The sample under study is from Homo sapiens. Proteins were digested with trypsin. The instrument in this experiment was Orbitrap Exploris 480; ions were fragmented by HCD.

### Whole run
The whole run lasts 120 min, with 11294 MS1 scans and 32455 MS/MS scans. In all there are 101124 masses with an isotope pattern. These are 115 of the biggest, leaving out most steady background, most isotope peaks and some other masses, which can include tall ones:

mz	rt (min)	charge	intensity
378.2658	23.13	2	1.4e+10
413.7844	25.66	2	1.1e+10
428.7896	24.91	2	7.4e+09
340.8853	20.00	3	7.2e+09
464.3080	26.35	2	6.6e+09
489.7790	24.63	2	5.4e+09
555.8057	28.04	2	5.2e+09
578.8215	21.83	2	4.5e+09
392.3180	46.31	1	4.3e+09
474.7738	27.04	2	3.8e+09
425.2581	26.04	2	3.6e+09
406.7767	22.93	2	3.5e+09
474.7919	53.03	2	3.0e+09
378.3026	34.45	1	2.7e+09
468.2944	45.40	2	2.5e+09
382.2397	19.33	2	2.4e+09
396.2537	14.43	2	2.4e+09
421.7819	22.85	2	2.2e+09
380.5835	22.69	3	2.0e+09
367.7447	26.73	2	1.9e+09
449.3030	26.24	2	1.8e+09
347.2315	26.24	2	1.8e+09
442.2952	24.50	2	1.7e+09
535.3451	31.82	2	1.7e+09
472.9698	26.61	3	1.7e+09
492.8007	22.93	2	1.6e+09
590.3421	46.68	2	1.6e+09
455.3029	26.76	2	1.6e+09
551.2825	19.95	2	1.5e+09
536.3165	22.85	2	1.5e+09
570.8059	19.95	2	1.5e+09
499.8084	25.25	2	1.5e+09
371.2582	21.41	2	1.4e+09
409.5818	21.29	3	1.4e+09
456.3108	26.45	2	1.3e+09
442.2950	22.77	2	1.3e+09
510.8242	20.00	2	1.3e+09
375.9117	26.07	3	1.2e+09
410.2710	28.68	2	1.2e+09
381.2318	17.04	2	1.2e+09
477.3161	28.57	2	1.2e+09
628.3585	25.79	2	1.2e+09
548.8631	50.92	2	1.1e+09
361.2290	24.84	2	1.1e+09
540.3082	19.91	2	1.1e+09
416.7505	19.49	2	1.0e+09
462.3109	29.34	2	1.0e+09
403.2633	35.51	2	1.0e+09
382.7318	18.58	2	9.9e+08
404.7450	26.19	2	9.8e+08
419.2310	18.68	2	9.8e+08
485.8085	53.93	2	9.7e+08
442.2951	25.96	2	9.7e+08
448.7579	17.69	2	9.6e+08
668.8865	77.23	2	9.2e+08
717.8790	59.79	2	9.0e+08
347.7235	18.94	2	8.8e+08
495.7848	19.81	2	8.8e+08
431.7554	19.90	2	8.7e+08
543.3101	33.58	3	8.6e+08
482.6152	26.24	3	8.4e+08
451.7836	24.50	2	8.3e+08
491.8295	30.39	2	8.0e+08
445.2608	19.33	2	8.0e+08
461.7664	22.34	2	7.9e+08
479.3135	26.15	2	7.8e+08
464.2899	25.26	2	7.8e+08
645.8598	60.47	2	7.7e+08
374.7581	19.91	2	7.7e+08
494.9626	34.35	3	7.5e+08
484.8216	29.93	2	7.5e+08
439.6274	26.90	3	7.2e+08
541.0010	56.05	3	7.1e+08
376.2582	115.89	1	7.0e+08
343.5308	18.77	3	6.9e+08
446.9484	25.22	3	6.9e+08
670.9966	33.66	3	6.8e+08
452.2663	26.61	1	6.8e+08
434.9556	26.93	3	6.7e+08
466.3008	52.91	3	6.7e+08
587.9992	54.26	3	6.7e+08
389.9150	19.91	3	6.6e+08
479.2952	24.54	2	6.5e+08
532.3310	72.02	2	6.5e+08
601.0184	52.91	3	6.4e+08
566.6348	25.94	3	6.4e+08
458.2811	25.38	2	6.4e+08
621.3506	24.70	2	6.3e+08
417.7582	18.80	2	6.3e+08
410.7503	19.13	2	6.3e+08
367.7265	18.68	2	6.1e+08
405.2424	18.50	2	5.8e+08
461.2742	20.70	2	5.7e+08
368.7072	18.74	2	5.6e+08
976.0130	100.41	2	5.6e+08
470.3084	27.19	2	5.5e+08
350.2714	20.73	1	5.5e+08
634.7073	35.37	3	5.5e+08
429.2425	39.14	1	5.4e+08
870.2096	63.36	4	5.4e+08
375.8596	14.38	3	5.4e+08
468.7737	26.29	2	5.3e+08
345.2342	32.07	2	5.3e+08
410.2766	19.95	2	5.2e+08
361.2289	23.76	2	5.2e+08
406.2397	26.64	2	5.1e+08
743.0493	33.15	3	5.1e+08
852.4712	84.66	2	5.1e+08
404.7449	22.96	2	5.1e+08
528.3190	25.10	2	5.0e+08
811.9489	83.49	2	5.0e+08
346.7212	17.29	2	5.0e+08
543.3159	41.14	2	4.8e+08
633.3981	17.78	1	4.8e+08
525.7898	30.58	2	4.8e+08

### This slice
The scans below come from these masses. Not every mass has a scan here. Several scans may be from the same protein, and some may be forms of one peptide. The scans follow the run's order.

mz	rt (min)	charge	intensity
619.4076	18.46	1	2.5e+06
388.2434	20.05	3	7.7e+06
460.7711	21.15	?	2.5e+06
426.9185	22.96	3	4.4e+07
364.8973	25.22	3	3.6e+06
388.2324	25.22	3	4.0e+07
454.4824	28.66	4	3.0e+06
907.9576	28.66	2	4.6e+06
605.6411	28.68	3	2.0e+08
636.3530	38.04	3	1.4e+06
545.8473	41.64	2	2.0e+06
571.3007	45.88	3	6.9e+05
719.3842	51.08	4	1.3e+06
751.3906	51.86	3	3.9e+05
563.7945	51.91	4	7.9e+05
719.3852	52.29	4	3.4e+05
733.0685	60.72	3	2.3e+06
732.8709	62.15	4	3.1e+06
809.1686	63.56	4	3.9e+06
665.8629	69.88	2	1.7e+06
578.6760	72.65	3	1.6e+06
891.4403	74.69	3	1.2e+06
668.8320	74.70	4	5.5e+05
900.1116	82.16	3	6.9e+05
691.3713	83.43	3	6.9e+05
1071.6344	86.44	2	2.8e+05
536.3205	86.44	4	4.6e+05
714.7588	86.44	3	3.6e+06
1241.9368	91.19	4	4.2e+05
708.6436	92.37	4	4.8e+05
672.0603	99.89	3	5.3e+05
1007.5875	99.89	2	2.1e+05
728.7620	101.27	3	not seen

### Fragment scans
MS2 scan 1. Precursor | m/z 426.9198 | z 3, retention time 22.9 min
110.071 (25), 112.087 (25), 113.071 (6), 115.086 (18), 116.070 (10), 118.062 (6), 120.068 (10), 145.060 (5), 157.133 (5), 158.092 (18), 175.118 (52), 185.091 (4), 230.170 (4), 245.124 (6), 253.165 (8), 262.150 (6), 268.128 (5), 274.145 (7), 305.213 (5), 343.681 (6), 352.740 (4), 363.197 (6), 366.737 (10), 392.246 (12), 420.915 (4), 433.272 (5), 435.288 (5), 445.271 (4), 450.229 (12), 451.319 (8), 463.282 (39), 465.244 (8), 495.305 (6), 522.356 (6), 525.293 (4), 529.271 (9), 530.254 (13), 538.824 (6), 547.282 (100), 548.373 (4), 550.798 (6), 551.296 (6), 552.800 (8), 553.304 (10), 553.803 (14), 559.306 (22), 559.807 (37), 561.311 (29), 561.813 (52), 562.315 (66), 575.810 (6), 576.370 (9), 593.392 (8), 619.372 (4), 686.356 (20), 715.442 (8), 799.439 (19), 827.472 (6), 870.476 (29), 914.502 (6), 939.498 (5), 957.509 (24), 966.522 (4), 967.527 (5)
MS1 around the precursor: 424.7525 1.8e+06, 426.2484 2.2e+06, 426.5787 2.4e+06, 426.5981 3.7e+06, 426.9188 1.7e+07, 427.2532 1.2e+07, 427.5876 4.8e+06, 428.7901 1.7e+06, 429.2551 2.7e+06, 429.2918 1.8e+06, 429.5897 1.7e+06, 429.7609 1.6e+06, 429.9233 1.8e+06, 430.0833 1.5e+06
Identified fragments:
y1	175.118
y2	262.150
y3	363.197
y4	450.229
y5	547.282
y5++	274.145
b1	392.246
b2	463.282
b3	576.370
b4++	366.737
y1-NH3	158.092
y2-NH3	245.124
y5-H2O	529.271
y5-NH3	530.254
y6-NH3	686.356
y6-NH3++	343.681
y7-NH3	799.439
y8-NH3	870.476
b2-H2O	445.271
b4-NH3	715.442
a2	435.288
a3	548.373
parent-H2O+++	420.915
int(PS)	185.091
R-NH3 immonium	112.087
whole tag	305.213
Rank 1: [TMTpro]-SALRPSTSR [confident]
From: Vimentin (VIM, P08670)

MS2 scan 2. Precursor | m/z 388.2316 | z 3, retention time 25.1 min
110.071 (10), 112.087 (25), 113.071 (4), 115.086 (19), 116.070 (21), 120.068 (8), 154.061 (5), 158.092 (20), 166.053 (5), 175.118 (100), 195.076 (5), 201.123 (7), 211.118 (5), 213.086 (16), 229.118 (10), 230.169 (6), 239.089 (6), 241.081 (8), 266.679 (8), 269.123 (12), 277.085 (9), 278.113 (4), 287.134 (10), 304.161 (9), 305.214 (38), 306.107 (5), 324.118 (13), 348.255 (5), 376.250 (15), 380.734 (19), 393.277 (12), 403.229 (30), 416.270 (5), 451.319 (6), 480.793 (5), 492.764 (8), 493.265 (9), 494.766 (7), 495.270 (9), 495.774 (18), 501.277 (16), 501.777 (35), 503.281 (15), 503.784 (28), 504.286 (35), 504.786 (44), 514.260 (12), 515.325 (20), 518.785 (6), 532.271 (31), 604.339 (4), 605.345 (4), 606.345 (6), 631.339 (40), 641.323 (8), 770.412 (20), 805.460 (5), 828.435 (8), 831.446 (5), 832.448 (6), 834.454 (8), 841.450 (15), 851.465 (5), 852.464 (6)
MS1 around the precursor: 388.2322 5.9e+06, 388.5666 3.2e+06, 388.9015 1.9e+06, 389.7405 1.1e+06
Identified fragments:
y1	175.118
y2	304.161
y3	403.229
y4	532.271
y5	631.339
y5+++	211.118
b1	376.250
b2++	266.679
b4++	380.734
y1-NH3	158.092
y2-NH3	287.134
y4-H2O	514.260
y6-NH3	770.412
b2-NH3	515.325
a1	348.255
R-NH3 immonium	112.087
whole tag	305.214
Rank 1: [TMTpro]-ARVEVER [confident]
From: Vimentin (VIM, P08670)

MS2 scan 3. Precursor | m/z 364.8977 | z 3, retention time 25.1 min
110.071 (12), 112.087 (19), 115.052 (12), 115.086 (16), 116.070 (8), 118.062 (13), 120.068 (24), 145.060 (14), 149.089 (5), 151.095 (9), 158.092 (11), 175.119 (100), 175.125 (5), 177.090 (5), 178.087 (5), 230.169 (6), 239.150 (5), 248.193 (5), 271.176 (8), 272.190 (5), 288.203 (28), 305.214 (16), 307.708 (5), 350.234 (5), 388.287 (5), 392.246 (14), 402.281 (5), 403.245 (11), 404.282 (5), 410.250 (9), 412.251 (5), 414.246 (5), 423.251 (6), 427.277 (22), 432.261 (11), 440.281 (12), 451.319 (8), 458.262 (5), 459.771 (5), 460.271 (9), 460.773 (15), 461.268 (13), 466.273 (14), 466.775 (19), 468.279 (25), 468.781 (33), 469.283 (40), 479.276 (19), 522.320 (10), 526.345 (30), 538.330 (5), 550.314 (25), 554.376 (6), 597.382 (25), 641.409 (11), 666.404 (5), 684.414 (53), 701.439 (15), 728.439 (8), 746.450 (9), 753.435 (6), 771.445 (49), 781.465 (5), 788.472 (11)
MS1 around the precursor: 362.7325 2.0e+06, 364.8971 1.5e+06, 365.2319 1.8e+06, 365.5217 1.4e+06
Identified fragments:
y1	175.119
y2	288.203
y4++	272.190
y5++	307.708
y6	701.439
b1	392.246
b2	479.276
b3	550.314
b5++	403.245
y1-NH3	158.092
y2-NH3	271.176
y3-NH3	427.277
y4-NH3	526.345
y5-NH3	597.382
y6-NH3	684.414
b2-H2O	461.268
a3	522.320
int(SAVR)	414.246
R-NH3 immonium	112.087
whole tag	305.214
Rank 1: [TMTpro]-SSAVRLR [likely]
From: Vimentin (VIM, P08670), if the peptide is right

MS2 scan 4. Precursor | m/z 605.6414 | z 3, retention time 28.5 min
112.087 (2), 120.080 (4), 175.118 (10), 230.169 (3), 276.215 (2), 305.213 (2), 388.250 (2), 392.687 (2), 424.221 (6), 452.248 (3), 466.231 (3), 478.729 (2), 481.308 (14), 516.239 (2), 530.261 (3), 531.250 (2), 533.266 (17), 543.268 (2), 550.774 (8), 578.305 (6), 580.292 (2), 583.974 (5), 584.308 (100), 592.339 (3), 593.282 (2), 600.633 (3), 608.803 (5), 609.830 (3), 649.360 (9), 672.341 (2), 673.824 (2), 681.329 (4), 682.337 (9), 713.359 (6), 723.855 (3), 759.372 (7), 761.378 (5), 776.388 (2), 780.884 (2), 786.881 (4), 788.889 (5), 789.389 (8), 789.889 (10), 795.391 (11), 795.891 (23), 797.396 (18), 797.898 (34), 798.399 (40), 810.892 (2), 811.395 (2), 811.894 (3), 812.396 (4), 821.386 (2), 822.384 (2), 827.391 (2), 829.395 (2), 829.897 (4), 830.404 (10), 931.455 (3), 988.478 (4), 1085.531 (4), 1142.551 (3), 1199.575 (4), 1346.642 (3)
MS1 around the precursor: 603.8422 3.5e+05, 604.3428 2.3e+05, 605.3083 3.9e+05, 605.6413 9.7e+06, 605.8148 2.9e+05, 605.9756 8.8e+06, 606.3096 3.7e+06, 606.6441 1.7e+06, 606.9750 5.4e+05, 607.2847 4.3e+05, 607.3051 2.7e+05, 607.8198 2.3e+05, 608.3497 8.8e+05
Identified fragments:
y1	175.118
y5	533.266
y8++	424.221
y12++	580.292
y13++	608.803
y14++	682.337
b1	452.248
b4	713.359
y5-NH3	516.239
y6-NH3	672.341
y7-NH3	759.372
y8-NH3	830.404
y9-NH3	931.455
y9-NH3++	466.231
y10-NH3	988.478
y11-NH3	1085.531
y11-NH3++	543.268
y12-NH3	1142.551
y13-NH3	1199.575
y14-NH3	1346.642
y14-NH3++	673.824
b3-CH4SO	592.339
b4-CH4SO	649.360
b14-H2O++	811.894
b14-NH3++	812.396
parent-CH4SO+++	584.308
R-NH3 immonium	112.087
F immonium	120.080
whole tag	305.213
Rank 1: [TMTpro]-M[Oxidation]FGGPGTASRPSSSR [confident]
From: Vimentin (VIM, P08670)

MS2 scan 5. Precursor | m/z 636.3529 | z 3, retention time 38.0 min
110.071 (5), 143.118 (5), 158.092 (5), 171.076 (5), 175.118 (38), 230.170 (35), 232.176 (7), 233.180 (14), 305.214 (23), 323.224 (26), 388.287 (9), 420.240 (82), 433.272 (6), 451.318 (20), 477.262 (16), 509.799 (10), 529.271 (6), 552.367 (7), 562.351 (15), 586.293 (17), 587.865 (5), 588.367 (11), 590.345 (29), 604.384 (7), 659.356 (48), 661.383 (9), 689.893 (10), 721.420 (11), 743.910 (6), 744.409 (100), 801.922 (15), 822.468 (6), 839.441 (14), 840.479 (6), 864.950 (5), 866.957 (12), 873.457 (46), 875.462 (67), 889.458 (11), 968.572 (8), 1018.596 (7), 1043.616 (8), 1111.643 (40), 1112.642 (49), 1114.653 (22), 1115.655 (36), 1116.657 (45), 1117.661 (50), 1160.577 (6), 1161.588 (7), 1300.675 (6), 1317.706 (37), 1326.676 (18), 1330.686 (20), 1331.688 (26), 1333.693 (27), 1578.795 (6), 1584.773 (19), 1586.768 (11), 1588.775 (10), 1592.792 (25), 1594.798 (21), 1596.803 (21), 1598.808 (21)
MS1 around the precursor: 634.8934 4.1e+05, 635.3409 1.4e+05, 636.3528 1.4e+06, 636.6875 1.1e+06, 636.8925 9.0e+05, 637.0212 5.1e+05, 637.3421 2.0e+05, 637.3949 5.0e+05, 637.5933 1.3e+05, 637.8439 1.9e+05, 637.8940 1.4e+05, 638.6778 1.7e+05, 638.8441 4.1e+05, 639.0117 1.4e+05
Identified fragments:
y1	451.318
y8++	744.409
b1	420.240
b2	477.262
H immonium	110.071
whole tag	305.214
Rank 1: [TMTpro]-DGC[Trioxidation]TK[TMTpro]HTGK[TMTpro] [probable]
From: Collagen alpha-1(II) chain (COL2A1, P02458)

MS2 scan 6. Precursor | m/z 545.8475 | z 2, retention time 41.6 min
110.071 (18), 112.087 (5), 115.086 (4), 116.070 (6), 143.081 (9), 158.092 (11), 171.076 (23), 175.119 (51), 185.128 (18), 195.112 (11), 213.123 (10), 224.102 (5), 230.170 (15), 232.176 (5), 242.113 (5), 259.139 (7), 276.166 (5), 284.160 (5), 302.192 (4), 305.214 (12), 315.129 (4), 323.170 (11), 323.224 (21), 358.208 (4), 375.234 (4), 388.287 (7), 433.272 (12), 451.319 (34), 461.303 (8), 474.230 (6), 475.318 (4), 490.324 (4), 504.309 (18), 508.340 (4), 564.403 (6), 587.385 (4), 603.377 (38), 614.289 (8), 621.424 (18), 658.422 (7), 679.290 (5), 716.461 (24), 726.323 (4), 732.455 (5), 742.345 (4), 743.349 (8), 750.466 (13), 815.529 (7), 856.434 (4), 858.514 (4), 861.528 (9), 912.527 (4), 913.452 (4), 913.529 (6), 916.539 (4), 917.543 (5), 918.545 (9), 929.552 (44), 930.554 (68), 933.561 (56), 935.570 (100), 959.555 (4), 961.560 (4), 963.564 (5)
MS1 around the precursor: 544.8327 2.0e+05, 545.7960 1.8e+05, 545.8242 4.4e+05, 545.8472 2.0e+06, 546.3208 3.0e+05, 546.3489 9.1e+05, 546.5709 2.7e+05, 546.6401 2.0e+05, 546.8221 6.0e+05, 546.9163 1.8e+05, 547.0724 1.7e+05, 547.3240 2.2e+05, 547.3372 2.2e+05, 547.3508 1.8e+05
Identified fragments:
y1	175.119
y2	276.166
y3	375.234
y5	587.385
y6	658.422
b1	433.272
b2	504.309
b3	603.377
b4	716.461
b5	815.529
y1-NH3	158.092
y2-NH3	259.139
y3-NH3	358.208
R-NH3 immonium	112.087
whole tag	305.214
Rank 1: [TMTpro]-QAVIVTR [confident]
From: Pro-interleukin-16 (IL16, Q14005)

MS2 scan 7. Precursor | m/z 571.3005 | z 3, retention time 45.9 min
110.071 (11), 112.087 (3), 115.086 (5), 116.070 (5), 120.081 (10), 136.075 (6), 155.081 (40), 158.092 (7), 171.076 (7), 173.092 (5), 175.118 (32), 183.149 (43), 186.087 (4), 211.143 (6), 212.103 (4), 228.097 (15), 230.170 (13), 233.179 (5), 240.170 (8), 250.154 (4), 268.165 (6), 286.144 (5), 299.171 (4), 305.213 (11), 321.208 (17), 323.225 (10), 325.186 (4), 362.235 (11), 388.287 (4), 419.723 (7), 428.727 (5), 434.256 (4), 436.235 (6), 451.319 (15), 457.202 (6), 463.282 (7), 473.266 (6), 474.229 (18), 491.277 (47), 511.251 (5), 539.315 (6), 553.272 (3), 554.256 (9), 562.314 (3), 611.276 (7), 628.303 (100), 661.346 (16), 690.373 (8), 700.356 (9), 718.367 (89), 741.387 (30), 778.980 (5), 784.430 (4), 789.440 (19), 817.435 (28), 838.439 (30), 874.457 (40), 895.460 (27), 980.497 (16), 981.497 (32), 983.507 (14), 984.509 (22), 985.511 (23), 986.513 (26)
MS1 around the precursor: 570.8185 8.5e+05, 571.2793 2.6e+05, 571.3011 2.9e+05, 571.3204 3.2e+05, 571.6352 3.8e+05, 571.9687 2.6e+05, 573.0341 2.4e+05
Identified fragments:
y1	175.118
y4	474.229
y5++	286.144
y6	628.303
y7	741.387
y8	838.439
y8++	419.723
y9	895.460
b1	362.235
b2	491.277
b4	661.346
b5	718.367
b6	817.435
b7	874.457
y1-NH3	158.092
y4-NH3	457.202
y5-H2O	553.272
y5-NH3	554.256
y6-NH3	611.276
b2-H2O	473.266
b5-H2O	700.356
a2	463.282
a5	690.373
a6	789.440
int(GP)	155.081
int(P[Oxidation]G)	171.076
int(PI-CO)	183.149
int(PI)	211.143
int(P[Oxidation]GG)	228.097
int(GPI)	268.165
int(GPIG)	325.186
R-NH3 immonium	112.087
whole tag	305.213
Rank 1: [TMTpro]-GEP[Oxidation]GGVGPIGPP[Oxidation]GER [likely]
From: Collagen alpha-1(II) chain (COL2A1, P02458), if the peptide is right

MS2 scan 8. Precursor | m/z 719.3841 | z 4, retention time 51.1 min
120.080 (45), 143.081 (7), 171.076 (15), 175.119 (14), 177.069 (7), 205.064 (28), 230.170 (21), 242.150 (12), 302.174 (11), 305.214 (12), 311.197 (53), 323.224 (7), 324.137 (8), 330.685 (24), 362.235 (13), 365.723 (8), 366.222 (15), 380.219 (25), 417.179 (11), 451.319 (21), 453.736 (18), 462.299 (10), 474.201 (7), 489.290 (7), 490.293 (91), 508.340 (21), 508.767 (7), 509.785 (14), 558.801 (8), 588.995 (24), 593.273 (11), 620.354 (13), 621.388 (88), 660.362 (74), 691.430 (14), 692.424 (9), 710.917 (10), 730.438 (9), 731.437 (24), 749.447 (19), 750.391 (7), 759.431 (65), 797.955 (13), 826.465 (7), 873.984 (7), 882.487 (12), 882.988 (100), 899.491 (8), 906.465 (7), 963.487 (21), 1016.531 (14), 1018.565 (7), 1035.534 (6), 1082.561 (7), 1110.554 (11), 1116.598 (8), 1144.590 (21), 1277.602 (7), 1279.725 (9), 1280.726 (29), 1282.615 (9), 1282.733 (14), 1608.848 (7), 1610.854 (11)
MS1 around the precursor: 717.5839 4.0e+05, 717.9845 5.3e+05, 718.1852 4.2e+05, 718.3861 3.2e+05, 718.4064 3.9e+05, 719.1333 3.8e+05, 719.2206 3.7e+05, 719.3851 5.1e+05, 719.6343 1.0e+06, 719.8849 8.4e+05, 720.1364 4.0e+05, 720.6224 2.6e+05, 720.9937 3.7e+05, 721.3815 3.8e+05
Identified fragments:
y1	451.319
y2	508.340
y3	621.388
y3++	311.197
y10++	797.955
y11++	826.465
y12++	882.988
y12+++	588.995
b1	362.235
b2	490.293
b4	660.362
b5	759.431
b6	906.465
b7	963.487
b8	1110.554
y12-H2O++	873.984
b7-CH4SO	899.491
a2	462.299
a5	731.437
a8	1082.561
int(P[Oxidation]G-CO)	143.081
int(P[Oxidation]G)	171.076
int(M[Oxidation]G-CO)	177.069
int(M[Oxidation]G)	205.064
int(P[Oxidation]GVM[Oxidation])	417.179
int(P[Oxidation]GVM[Oxidation]G)	474.201
F immonium	120.080
whole tag	305.214
Rank 1: [TMTpro]-GQP[Oxidation]GVM[Oxidation]GFP[Oxidation]GP[Oxidation]K[TMTpro]GANGEP[Oxidation]GK[TMTpro] [likely]
From: Collagen alpha-1(II) chain (COL2A1, P02458), if the peptide is right

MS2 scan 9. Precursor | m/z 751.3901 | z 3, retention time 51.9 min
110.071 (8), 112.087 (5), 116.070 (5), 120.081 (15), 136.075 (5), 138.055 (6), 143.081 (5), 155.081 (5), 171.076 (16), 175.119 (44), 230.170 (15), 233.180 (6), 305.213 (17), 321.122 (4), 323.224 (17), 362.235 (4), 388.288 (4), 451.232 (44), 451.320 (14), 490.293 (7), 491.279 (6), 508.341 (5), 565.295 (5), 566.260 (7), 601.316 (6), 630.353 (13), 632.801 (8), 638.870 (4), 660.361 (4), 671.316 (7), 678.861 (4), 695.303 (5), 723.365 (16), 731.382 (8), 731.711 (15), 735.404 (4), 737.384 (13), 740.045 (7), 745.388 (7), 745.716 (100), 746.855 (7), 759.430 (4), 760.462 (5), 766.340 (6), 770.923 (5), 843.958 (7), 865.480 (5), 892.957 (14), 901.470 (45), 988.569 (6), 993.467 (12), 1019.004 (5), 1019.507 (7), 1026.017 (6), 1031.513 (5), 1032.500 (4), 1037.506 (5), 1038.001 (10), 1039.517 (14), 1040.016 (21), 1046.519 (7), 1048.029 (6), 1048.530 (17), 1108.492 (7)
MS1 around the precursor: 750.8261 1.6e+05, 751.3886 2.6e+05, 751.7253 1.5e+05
Identified fragments:
y1	175.119
y3	451.232
y4	566.260
y5	695.303
y6	766.340
y8	993.467
y9	1108.492
y10++	632.801
y12++	746.855
b4	760.462
b6	988.569
b8++	630.353
b12++	843.958
b13++	901.470
y2-NH3	321.122
b9-NH3++	678.861
b10-NH3++	735.404
b11-NH3++	770.923
b13-NH3++	892.957
parent-H2O+++	745.388
parent-NH3+++	745.716
R-NH3 immonium	112.087
whole tag	305.213
Rank 1: [TMTpro]-ARVEVERDNLAEDIM[Dioxidation]R [probable]
From: Vimentin (VIM, P08670)

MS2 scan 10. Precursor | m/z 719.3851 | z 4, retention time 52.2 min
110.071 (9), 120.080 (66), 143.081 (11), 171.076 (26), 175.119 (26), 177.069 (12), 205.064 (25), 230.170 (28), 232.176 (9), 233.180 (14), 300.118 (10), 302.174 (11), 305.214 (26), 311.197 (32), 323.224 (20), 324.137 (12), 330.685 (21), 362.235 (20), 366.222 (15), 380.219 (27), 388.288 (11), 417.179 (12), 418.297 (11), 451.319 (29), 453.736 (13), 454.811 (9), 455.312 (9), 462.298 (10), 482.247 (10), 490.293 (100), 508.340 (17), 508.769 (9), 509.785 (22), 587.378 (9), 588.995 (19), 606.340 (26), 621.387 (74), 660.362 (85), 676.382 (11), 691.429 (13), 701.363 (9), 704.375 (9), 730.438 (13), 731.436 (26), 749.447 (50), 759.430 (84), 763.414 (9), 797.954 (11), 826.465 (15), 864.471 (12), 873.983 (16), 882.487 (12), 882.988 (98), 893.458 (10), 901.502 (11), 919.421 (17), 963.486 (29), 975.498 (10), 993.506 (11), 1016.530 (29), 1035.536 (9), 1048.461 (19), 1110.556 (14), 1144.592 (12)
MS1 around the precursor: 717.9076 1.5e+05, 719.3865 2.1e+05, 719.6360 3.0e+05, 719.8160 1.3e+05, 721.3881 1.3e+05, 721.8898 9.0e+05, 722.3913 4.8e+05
Identified fragments:
y1	451.319
y2	508.340
y3	621.387
y3++	311.197
y10++	797.954
y11++	826.465
y12++	882.988
y12+++	588.995
b1	362.235
b2	490.293
b4	660.362
b5	759.430
b7	963.486
b8	1110.556
y7-NH3	975.498
y12-H2O++	873.983
a2	462.298
a5	731.436
int(P[Oxidation]G-CO)	143.081
int(P[Oxidation]G)	171.076
int(M[Oxidation]G-CO)	177.069
int(M[Oxidation]G)	205.064
int(GEP[Oxidation])	300.118
int(P[Oxidation]GVM[Oxidation])	417.179
F immonium	120.080
whole tag	305.214
Rank 1: [TMTpro]-GQP[Oxidation]GVM[Oxidation]GFP[Oxidation]GP[Oxidation]K[TMTpro]GANGEP[Oxidation]GK[TMTpro] [likely]
From: Collagen alpha-1(II) chain (COL2A1, P02458), if the peptide is right

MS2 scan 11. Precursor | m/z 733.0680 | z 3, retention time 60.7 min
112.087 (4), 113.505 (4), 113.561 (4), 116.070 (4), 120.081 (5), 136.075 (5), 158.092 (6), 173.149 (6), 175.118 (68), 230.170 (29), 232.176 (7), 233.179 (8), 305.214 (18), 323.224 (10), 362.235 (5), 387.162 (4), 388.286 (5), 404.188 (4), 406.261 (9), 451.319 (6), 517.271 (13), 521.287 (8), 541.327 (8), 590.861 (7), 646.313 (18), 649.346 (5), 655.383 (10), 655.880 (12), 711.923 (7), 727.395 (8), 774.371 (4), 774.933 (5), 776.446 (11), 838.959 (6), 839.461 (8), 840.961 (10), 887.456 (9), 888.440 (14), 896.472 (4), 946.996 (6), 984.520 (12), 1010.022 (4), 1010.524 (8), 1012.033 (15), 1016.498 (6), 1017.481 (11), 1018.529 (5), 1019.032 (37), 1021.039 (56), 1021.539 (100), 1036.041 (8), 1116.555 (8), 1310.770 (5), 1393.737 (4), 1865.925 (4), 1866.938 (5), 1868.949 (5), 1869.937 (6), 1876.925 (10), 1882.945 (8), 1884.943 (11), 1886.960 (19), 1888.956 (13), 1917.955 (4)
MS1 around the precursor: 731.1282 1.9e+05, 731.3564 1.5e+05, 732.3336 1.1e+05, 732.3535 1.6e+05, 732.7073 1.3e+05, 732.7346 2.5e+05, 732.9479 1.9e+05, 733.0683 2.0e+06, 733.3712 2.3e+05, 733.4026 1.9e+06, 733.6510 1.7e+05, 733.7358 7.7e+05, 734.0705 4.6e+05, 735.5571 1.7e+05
Identified fragments:
y1	175.118
y3	404.188
y4	517.271
y5	646.313
y7	888.440
y8	1017.481
y9	1116.555
y10++	774.933
y12++	896.472
b1	406.261
b3	649.346
b4++	541.327
b5++	590.861
b6++	655.383
b7++	711.923
b8++	776.446
b9++	840.961
b12++	1012.033
y1-NH3	158.092
y3-NH3	387.162
parent-NH3+++	727.395
R-NH3 immonium	112.087
whole tag	305.214
b6++ isotope	655.880
Rank 1: [TMTpro]-TNEK[TMTpro]VELQ[Deamidated]ELNDR [probable]
From: Vimentin (VIM, P08670) (or a close relative)

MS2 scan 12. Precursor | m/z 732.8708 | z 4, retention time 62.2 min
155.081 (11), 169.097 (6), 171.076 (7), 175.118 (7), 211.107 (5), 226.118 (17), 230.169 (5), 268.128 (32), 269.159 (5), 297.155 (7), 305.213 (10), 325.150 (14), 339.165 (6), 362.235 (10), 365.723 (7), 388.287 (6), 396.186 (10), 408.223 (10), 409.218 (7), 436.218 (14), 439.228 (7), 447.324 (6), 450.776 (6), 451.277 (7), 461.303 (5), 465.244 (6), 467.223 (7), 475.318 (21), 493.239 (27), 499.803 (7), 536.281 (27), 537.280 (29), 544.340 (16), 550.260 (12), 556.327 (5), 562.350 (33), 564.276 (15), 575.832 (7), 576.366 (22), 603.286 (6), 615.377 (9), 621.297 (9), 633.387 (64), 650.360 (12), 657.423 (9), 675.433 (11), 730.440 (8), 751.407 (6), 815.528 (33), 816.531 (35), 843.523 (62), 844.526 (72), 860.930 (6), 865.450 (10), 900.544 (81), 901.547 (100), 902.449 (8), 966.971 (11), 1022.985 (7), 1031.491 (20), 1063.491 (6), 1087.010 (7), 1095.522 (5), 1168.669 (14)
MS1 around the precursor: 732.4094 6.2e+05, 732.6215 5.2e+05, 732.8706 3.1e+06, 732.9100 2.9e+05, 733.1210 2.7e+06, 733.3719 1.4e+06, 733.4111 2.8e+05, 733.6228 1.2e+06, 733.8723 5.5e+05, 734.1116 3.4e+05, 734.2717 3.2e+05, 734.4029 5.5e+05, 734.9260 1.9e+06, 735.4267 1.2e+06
Identified fragments:
y1	175.118
y3	409.218
y4	537.280
y5	650.360
y6	751.407
y7	865.450
y14++	860.930
y17++	1063.491
b2	562.350
b3	675.433
y17-CH4SO++	1031.491
b2-H2O	544.340
b3-H2O	657.423
whole tag	305.213
Rank 1: EK[TMTpro]LQEEM[Oxidation]LQREEAENTLQSFR [probable]
From: Vimentin (VIM, P08670)

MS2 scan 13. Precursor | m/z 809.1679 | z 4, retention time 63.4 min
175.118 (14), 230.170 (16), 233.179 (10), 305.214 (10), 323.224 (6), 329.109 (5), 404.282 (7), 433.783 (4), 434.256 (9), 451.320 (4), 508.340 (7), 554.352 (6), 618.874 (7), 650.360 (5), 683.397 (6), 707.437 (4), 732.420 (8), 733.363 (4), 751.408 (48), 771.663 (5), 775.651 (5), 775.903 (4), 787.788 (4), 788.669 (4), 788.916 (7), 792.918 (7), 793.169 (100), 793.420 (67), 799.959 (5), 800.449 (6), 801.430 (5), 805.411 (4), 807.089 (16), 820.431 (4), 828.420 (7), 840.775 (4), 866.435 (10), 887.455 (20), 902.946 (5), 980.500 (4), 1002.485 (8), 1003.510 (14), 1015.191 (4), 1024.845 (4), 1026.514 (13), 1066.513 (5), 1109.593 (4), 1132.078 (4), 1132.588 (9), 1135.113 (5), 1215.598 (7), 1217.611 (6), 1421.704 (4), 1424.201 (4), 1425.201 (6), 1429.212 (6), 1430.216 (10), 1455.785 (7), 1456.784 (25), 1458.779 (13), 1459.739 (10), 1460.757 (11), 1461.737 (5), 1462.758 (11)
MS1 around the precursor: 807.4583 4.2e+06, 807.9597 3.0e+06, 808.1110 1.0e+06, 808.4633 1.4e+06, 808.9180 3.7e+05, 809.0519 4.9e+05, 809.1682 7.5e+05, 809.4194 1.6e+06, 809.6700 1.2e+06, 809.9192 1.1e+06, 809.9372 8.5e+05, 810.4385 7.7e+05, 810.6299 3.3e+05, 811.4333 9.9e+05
Relative to scan 12, the neutral mass is about 305.19 Da heavier. Shared peaks include scan 12's y1, y5 and y6.
Identified fragments:
y1	175.118
y5	650.360
y6	751.408
y7	866.435
y9	1066.513
b1	434.256
b2++	433.783
b4++	554.352
b5++	618.874
b6++	683.397
b15+++	828.420
parent-CH4SO++++	793.169
whole tag	305.214
parent-CH4SO++++ isotope	793.420
Rank 1: [TMTpro]-EK[TMTpro]LQEEM[Oxidation]LQREEAEN[Deamidated]TLQSFR [confident]
From: Vimentin (VIM, P08670)

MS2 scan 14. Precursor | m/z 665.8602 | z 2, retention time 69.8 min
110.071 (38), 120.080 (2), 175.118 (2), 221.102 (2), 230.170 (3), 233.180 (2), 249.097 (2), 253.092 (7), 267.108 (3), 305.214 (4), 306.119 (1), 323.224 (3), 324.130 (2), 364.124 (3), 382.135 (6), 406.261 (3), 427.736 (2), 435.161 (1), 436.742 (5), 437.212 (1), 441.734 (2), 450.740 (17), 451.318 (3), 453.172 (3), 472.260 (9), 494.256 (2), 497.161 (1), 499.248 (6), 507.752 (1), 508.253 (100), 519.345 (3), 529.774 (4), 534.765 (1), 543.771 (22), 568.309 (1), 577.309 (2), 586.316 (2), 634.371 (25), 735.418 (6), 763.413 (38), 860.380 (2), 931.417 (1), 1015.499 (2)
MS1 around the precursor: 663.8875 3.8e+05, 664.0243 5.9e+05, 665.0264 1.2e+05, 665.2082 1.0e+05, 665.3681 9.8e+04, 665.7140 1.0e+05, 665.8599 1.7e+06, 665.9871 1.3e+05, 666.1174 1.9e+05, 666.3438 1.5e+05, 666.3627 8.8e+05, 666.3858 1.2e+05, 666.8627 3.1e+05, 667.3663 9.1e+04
Identified fragments:
y5	568.309
b1	406.261
b2	519.345
b3	634.371
b4	763.413
b5++	450.740
b6	1015.499
b6++	508.253
b7++	543.771
b5-H2O++	441.734
b6-H2O++	499.248
b7-H2O++	534.765
a4	735.418
int(EH-H2O)	249.097
int(HD)	253.092
int(EH)	267.108
int(HDA)	324.130
int(DEH-H2O)	364.124
int(DEH)	382.135
int(HDAI)	437.212
int(EHDA)	453.172
int(DEHD)	497.161
H immonium	110.071
whole tag	305.214
Rank 1: [TMTpro]-TIDEHDAII [confident]
From: Porimin (TMEM123, Q8N131)

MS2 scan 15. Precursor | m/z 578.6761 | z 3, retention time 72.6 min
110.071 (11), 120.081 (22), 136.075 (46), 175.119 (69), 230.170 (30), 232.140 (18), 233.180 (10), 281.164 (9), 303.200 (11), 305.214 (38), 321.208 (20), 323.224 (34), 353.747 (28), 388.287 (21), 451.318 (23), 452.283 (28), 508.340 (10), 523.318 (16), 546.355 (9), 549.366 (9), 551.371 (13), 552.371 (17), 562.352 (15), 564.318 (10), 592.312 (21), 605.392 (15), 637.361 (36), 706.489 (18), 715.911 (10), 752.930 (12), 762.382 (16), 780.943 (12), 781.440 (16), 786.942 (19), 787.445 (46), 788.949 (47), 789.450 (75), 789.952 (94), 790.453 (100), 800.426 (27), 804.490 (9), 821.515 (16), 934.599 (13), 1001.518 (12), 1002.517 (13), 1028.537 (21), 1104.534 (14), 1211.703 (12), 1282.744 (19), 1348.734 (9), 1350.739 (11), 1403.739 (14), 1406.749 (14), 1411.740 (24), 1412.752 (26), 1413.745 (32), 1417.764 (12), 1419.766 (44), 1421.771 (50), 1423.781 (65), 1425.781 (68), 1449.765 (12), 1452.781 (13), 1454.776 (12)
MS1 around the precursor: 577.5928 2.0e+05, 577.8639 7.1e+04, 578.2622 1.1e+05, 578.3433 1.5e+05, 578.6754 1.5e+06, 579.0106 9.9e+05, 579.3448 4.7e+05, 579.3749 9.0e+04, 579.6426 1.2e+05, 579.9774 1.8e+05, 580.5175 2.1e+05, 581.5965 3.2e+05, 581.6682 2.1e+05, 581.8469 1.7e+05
Identified fragments:
y1	175.119
y3	706.489
y3++	353.747
y4	821.515
y5	934.599
y7	1211.703
y8	1282.744
b1	452.283
b2	523.318
b3	637.361
b4	800.426
b6	1028.537
y4-NH3	804.490
F immonium	120.081
Y immonium	136.075
whole tag	305.214
Rank 1: [TMTpro]-FANYIDK[TMTpro]VR [confident]
From: Vimentin (VIM, P08670)

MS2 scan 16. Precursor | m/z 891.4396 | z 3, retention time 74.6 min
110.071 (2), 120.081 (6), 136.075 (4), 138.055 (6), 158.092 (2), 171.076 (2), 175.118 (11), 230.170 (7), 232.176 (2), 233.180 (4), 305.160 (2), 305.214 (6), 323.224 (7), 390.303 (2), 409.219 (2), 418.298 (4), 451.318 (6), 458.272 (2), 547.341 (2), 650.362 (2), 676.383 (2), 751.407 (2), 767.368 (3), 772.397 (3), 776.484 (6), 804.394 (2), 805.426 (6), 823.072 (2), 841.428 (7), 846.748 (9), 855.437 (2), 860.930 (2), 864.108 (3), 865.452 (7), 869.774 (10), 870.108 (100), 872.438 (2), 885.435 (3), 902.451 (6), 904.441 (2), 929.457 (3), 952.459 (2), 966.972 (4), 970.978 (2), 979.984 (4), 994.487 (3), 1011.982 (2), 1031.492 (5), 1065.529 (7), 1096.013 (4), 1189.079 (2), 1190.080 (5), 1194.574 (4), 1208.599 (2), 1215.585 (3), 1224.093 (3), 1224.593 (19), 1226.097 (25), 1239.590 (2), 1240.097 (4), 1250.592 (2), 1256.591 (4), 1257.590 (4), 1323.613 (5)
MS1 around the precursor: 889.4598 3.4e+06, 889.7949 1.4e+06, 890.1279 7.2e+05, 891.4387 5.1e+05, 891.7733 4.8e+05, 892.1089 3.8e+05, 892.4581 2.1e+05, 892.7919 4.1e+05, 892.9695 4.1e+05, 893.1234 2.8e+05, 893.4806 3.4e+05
Compared with scan 13, the neutral mass is about 561.35 Da lighter. Recurring here: scan 13's y1, y5 and y6.
Identified fragments:
y1	175.118
y3	409.219
y5	650.362
y6	751.407
y7	865.452
y8	994.487
y10	1194.574
y11	1323.613
y14++	860.930
b1	418.298
b2	547.341
b3	676.383
b4	805.426
b5	952.459
b10++	804.394
b12++	904.441
b14++	1011.982
y1-NH3	158.092
y2-NH3	305.160
a1	390.303
parent-CH4SO+++	870.108
parent-H2O+++	885.435
F immonium	120.081
whole tag	305.214
Rank 1: [TMTpro]-LQ[Deamidated]EEM[Oxidation]LQREEAENTLQSFR [confident]
From: Vimentin (VIM, P08670)

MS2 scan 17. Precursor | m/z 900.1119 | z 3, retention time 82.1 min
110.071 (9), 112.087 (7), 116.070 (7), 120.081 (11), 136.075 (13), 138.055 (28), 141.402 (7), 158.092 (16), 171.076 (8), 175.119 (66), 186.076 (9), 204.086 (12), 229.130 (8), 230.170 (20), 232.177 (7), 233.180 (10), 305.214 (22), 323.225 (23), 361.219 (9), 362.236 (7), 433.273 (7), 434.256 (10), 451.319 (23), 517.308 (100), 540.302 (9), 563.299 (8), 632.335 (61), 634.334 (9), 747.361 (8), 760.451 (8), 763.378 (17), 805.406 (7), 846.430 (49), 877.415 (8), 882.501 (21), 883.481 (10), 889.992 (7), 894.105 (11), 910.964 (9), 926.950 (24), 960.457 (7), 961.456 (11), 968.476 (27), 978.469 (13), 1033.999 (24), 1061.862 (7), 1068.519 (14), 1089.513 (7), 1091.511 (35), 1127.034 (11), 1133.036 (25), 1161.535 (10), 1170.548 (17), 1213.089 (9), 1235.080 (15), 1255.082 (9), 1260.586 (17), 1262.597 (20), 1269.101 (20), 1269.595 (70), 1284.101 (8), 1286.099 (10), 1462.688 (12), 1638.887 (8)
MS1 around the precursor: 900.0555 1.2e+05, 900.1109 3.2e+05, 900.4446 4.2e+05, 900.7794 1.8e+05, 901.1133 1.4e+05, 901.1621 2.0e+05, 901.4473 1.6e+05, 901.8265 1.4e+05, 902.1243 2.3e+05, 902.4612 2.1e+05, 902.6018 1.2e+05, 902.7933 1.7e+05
Identified fragments:
y1	175.119
y5	517.308
y6	632.335
y7	747.361
y8	846.430
y9	961.456
y10	1089.513
y17++	968.476
y19++	1068.519
y20++	1133.036
b1	434.256
b2	563.299
b3	634.334
b4	763.378
b5	877.415
b6	978.469
b11++	805.406
b13++	926.950
b15++	1033.999
b16++	1091.511
b17++	1127.034
b18++	1170.548
b20++	1262.597
y1-NH3	158.092
y2-NH3	229.130
y13-NH3	1462.688
b6-H2O	960.457
b18-H2O++	1161.535
parent-H2O+++	894.105
R-NH3 immonium	112.087
F immonium	120.081
whole tag	305.214
Rank 1: [TMTpro]-EEAENTLQSFRQDVDN[Deamidated]ASLAR [confident]
From: Vimentin (VIM, P08670)

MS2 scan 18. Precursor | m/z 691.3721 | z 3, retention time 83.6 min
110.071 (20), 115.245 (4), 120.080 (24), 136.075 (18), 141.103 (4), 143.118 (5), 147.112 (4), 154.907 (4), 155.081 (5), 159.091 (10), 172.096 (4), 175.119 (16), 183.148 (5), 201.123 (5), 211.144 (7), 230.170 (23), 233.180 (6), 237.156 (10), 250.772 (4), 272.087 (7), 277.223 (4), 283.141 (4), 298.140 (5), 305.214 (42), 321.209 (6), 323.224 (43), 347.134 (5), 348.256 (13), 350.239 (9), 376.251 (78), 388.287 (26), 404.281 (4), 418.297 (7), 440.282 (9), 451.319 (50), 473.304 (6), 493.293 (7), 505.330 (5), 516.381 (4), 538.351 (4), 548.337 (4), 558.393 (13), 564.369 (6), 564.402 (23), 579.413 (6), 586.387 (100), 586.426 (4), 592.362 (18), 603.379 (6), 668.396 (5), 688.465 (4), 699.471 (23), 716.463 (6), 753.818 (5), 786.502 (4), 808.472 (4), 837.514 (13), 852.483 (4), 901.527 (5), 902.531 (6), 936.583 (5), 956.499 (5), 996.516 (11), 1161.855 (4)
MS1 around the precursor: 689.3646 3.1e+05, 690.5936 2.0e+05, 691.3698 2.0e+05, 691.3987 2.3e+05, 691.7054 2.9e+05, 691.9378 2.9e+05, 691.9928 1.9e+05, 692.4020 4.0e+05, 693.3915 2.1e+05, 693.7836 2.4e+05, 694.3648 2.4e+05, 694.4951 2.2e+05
Identified fragments: none
Rank 1: unidentified

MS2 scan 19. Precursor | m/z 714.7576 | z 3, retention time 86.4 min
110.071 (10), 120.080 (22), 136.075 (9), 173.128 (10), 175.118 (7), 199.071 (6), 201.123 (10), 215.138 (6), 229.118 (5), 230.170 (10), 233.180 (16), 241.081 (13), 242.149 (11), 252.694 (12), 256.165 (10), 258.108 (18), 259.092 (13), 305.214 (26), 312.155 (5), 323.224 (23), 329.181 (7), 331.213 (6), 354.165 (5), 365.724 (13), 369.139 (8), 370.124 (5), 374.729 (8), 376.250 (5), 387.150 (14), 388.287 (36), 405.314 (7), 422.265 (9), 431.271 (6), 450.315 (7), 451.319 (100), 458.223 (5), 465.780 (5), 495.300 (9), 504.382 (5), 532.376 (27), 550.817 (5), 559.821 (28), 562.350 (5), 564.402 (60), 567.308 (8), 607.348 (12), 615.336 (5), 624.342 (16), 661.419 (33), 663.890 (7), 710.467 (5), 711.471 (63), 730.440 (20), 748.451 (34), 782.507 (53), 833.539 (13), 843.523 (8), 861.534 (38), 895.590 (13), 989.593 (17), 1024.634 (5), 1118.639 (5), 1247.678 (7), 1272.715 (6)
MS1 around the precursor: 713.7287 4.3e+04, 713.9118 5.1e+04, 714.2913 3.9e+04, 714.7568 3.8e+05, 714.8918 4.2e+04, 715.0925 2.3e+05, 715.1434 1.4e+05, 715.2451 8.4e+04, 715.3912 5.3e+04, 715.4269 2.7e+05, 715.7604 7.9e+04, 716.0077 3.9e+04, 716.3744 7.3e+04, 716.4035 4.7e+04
Identified fragments:
y1	451.319
y2	564.402
y3	711.471
y4	782.507
y5	895.590
y6	1024.634
b2	532.376
b3	661.419
b3++	331.213
b4	748.451
b4++	374.729
b5	861.534
b5++	431.271
b6	989.593
b6++	495.300
b7	1118.639
b7++	559.821
b8	1247.678
b8++	624.342
b4-H2O	730.440
b4-H2O++	365.724
b5-H2O	843.523
b5-H2O++	422.265
b7-H2O++	550.817
b8-H2O++	615.336
a1	405.314
a2	504.382
a5	833.539
int(SL-CO)	173.128
int(SL)	201.123
int(VE)	229.118
int(EE-H2O)	241.081
int(LQ)	242.149
int(QE)	258.108
int(EE)	259.092
int(SLQ)	329.181
int(QEE-H2O)	369.139
int(QEE)	387.150
int(ESLQ)	458.223
F immonium	120.080
whole tag	305.214
Rank 1: K[TMTpro]VESLQEEIAFLK[TMTpro] [probable]; [TMTpro]-KVESLQEEIAFLK[TMTpro] [unlikely]
From: Vimentin (VIM, P08670)

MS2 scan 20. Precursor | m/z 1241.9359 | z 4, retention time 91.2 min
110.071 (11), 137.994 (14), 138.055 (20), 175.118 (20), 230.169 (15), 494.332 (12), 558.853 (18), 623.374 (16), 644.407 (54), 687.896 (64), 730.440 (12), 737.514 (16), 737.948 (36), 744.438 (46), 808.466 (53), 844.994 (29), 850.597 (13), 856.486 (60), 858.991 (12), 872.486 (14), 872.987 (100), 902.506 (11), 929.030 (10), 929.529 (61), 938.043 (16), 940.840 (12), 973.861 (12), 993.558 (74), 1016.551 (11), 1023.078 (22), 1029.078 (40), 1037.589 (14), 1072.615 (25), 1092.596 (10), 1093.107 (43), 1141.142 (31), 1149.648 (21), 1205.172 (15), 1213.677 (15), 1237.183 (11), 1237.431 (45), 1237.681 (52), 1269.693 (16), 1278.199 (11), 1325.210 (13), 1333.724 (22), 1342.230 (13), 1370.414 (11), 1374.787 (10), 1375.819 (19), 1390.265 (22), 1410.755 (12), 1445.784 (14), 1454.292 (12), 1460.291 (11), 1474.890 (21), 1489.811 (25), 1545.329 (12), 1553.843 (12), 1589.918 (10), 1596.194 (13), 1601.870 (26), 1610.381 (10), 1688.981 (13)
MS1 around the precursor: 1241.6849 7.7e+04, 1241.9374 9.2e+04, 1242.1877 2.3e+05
Identified fragments:
y1	175.118
y6	644.407
y8	856.486
y10	1375.819
y11	1474.890
y11++	737.948
y12	1589.918
y13	1688.981
y13++	844.994
y14++	902.506
y16++	1023.078
y17++	1072.615
y18++	1141.142
y19++	1205.172
y20++	1269.693
y21++	1333.724
y22++	1390.265
y23++	1454.292
y24++	1489.811
y25++	1553.843
y26++	1610.381
b1	737.514
b2	850.597
b3++	494.332
b4++	558.853
b5++	623.374
b6	1374.787
b6++	687.896
b7++	744.438
b8++	808.466
b9++	872.987
b10++	929.529
b11++	993.558
b12++	1029.078
b13++	1093.107
b14++	1149.648
b15++	1213.677
b16++	1278.199
b17++	1342.230
b18++	1410.755
b18+++	940.840
b19++	1460.291
b19+++	973.861
b20+++	1016.551
b22+++	1092.596
y21-NH3++	1325.210
y23-NH3++	1445.784
y25-NH3++	1545.329
y26-NH3++	1601.870
parent-H2O++++	1237.183
parent-NH3++++	1237.431
H immonium	110.071
parent-NH3++++ isotope	1237.681
Rank 1: [TMTpro]-K[TMTpro]LHEEEIQELQAQIQEQHVQIDVDVSK[TMTpro]PDLTAALR selected as M+1 [confident]
From: Vimentin (VIM, P08670)

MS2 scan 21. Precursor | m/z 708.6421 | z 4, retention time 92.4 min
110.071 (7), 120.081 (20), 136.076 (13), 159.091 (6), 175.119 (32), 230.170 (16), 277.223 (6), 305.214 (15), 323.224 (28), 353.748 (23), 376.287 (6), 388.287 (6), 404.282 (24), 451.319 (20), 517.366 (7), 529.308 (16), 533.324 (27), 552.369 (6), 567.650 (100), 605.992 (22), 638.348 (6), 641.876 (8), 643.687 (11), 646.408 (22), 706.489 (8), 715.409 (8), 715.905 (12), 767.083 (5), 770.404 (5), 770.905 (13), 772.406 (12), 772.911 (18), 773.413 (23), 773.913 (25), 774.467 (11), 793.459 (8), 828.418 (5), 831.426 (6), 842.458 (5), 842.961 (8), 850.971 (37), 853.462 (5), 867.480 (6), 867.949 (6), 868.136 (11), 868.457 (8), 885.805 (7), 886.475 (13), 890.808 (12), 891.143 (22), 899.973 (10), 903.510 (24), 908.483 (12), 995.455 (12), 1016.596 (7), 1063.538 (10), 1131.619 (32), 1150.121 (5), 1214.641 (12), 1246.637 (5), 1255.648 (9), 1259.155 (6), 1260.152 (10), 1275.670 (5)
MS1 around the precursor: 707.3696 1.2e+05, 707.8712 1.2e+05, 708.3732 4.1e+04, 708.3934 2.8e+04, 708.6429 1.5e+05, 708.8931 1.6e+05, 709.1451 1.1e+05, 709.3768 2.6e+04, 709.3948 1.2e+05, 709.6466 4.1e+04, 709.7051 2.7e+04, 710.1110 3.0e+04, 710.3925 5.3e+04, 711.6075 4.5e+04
Against scan 15, this peptide measures about 1097.53 Da heavier. Recurring here: that scan's y1, y3 and y3++.
Identified fragments:
y1	175.119
y3	706.489
y3++	353.748
y8++	641.876
y9++	715.409
y10++	793.459
y10+++	529.308
y11++	850.971
y11+++	567.650
y12++	908.483
y12+++	605.992
y13+++	643.687
y16++	1150.121
y16+++	767.083
y17++	1214.641
b1	404.282
b2	533.324
b3	646.408
b4	774.467
b5	903.510
b6	1016.596
b7	1131.619
b8	1246.637
b12++	867.949
b15++	1063.538
b16+++	853.462
y11-NH3++	842.458
y12-NH3++	899.973
a1	376.287
F immonium	120.081
Y immonium	136.076
whole tag	305.214
y9++ isotope	715.905
y11-NH3++ isotope	842.961
b12++ isotope	868.457
Rank 1: [TMTpro]-VELQELN[Deamidated]DRFANYIDK[TMTpro]VR [confident]
From: Vimentin (VIM, P08670)

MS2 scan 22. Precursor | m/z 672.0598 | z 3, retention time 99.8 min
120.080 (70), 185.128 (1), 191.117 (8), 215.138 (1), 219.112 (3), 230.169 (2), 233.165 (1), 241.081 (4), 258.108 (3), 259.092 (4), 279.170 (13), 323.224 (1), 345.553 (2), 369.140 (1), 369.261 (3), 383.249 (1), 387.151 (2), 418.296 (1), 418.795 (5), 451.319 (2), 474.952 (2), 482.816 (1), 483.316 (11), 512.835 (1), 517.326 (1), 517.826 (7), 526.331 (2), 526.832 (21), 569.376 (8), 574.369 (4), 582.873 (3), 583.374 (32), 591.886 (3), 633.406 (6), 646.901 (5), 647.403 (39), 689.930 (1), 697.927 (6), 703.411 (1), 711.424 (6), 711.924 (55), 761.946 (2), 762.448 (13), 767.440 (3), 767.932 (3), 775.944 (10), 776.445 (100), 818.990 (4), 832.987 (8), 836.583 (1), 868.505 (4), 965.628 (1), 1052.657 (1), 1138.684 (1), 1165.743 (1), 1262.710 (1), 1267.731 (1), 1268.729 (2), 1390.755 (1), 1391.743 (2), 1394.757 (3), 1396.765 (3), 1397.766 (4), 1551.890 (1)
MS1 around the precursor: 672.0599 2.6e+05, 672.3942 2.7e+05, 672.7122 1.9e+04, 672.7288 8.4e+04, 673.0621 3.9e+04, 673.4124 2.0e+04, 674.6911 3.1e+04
Identified fragments:
y2	279.170
b1++	369.261
b2	836.583
b2++	418.795
b3	965.628
b3++	483.316
b4	1052.657
b4++	526.832
b5	1165.743
b5++	583.374
b6++	647.403
b7++	711.924
b8	1551.890
b8++	776.445
b9++	832.987
b10++	868.505
b4-H2O++	517.826
b5-H2O++	574.369
b7-NH3++	703.411
b8-H2O++	767.440
b8-NH3++	767.932
int(IA)	185.128
int(AF-CO)	191.117
int(AF)	219.112
int(EE-H2O)	241.081
int(QE)	258.108
int(EE)	259.092
int(QEE-H2O)	369.140
int(QEE)	387.151
F immonium	120.080
Rank 1: [TMTpro]-K[TMTpro]VESLQEEIAFL [confident]
From: Vimentin (VIM, P08670)

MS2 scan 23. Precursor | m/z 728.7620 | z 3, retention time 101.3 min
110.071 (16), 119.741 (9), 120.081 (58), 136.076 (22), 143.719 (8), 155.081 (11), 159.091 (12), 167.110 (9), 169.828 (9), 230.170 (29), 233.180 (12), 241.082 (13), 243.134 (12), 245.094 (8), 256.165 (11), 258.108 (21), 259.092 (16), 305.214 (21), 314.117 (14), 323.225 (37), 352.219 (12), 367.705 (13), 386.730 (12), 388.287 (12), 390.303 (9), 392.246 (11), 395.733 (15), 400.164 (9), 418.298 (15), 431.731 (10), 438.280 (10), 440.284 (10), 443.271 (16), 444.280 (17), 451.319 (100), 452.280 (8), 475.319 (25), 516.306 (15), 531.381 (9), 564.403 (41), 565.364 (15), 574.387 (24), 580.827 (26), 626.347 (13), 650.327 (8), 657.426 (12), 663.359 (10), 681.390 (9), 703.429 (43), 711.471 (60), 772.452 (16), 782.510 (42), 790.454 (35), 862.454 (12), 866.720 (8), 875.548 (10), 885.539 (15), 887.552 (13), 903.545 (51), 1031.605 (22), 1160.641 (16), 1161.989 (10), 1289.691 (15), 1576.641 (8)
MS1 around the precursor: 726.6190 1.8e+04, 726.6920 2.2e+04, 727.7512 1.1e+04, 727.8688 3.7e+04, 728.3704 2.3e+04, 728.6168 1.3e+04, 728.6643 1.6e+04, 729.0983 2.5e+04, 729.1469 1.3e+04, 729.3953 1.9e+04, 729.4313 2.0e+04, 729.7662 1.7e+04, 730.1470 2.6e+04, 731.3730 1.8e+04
Against scan 19, the neutral mass is about 42.01 Da heavier. The peaks in common include that scan's y1, y2, y3 and y4. Moved by the same mass, divided by the ion's charge: that scan's b2 to 574.387, b3 to 703.429, b3++ to 352.219, b4++ to 395.733, b5 to 903.545.
Identified fragments:
y1	451.319
y2	564.403
y3	711.471
y4	782.510
b1	475.319
b2	574.387
b3	703.429
b3++	352.219
b4++	395.733
b5	903.545
b5++	452.280
b6	1031.605
b6++	516.306
b7	1160.641
b7++	580.827
b8	1289.691
b4-H2O	772.452
b4-H2O++	386.730
b5-H2O	885.539
b5-H2O++	443.271
a5	875.548
int(EE-H2O)	241.082
int(EI)	243.134
int(QE)	258.108
int(EE)	259.092
F immonium	120.081
whole tag	305.214
Rank 1: [TMTpro]-K[Acetyl]VESLQEEIAFLK[TMTpro] [probable]
From: Vimentin (VIM, P08670)

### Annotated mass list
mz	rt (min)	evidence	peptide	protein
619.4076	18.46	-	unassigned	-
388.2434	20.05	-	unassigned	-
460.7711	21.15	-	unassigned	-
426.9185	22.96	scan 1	[TMTpro]-SALRPSTSR	VIM
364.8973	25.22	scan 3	[TMTpro]-SSAVRLR (uncertain)	VIM, if the peptide is right
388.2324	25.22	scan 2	[TMTpro]-ARVEVER	VIM
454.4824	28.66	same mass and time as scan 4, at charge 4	[TMTpro]-M[Oxidation]FGGPGTASRPSSSR	VIM
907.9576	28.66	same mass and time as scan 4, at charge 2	[TMTpro]-M[Oxidation]FGGPGTASRPSSSR	VIM
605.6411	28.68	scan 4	[TMTpro]-M[Oxidation]FGGPGTASRPSSSR	VIM
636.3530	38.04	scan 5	[TMTpro]-DGC[Trioxidation]TK[TMTpro]HTGK[TMTpro]	COL2A1
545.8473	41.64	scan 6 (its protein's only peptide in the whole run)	[TMTpro]-QAVIVTR	IL16 (rests on one peptide)
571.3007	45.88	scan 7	[TMTpro]-GEP[Oxidation]GGVGPIGPP[Oxidation]GER (uncertain)	COL2A1, if the peptide is right
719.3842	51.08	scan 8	[TMTpro]-GQP[Oxidation]GVM[Oxidation]GFP[Oxidation]GP[Oxidation]K[TMTpro]GANGEP[Oxidation]GK[TMTpro] (uncertain)	COL2A1, if the peptide is right
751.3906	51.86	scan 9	[TMTpro]-ARVEVERDNLAEDIM[Dioxidation]R	VIM
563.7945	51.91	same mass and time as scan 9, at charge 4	[TMTpro]-ARVEVERDNLAEDIM[Dioxidation]R	VIM
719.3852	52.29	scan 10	[TMTpro]-GQP[Oxidation]GVM[Oxidation]GFP[Oxidation]GP[Oxidation]K[TMTpro]GANGEP[Oxidation]GK[TMTpro] (uncertain)	COL2A1, if the peptide is right
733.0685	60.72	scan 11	[TMTpro]-TNEK[TMTpro]VELQ[Deamidated]ELNDR	VIM (or a close relative)
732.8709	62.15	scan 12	EK[TMTpro]LQEEM[Oxidation]LQREEAENTLQSFR	VIM
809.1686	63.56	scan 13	[TMTpro]-EK[TMTpro]LQEEM[Oxidation]LQREEAEN[Deamidated]TLQSFR	VIM
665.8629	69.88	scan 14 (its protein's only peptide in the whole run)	[TMTpro]-TIDEHDAII	TMEM123 (rests on one peptide)
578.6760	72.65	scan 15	[TMTpro]-FANYIDK[TMTpro]VR	VIM
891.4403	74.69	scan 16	[TMTpro]-LQ[Deamidated]EEM[Oxidation]LQREEAENTLQSFR	VIM
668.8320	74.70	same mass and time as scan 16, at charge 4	[TMTpro]-LQ[Deamidated]EEM[Oxidation]LQREEAENTLQSFR	VIM
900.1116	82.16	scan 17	[TMTpro]-EEAENTLQSFRQDVDN[Deamidated]ASLAR	VIM
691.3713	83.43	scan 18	unassigned	-
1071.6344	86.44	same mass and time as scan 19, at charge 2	K[TMTpro]VESLQEEIAFLK[TMTpro] (site uncertain)	VIM
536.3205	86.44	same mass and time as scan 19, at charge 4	K[TMTpro]VESLQEEIAFLK[TMTpro] (site uncertain)	VIM
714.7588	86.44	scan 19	K[TMTpro]VESLQEEIAFLK[TMTpro] (site uncertain)	VIM
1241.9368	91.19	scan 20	[TMTpro]-K[TMTpro]LHEEEIQELQAQIQEQHVQIDVDVSK[TMTpro]PDLTAALR selected as M+1	VIM
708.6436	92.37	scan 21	[TMTpro]-VELQELN[Deamidated]DRFANYIDK[TMTpro]VR	VIM
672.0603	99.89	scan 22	[TMTpro]-K[TMTpro]VESLQEEIAFL	VIM
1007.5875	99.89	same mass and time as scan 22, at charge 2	[TMTpro]-K[TMTpro]VESLQEEIAFL	VIM
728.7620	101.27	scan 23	[TMTpro]-K[Acetyl]VESLQEEIAFLK[TMTpro]	VIM

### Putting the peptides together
- Scans 1, 2, 4, 9, 11, 12, 13, 15, 16, 17, 19, 20, 21, 22 and 23: 13 peptides of Vimentin (VIM, P08670). These scans cover residues 14-28, 42-50, 101-122, 169-184, 187-217 and 223-270 of its 466 residues. 1 of the peptides could also come from a close relative. Scan 3 may belong here too.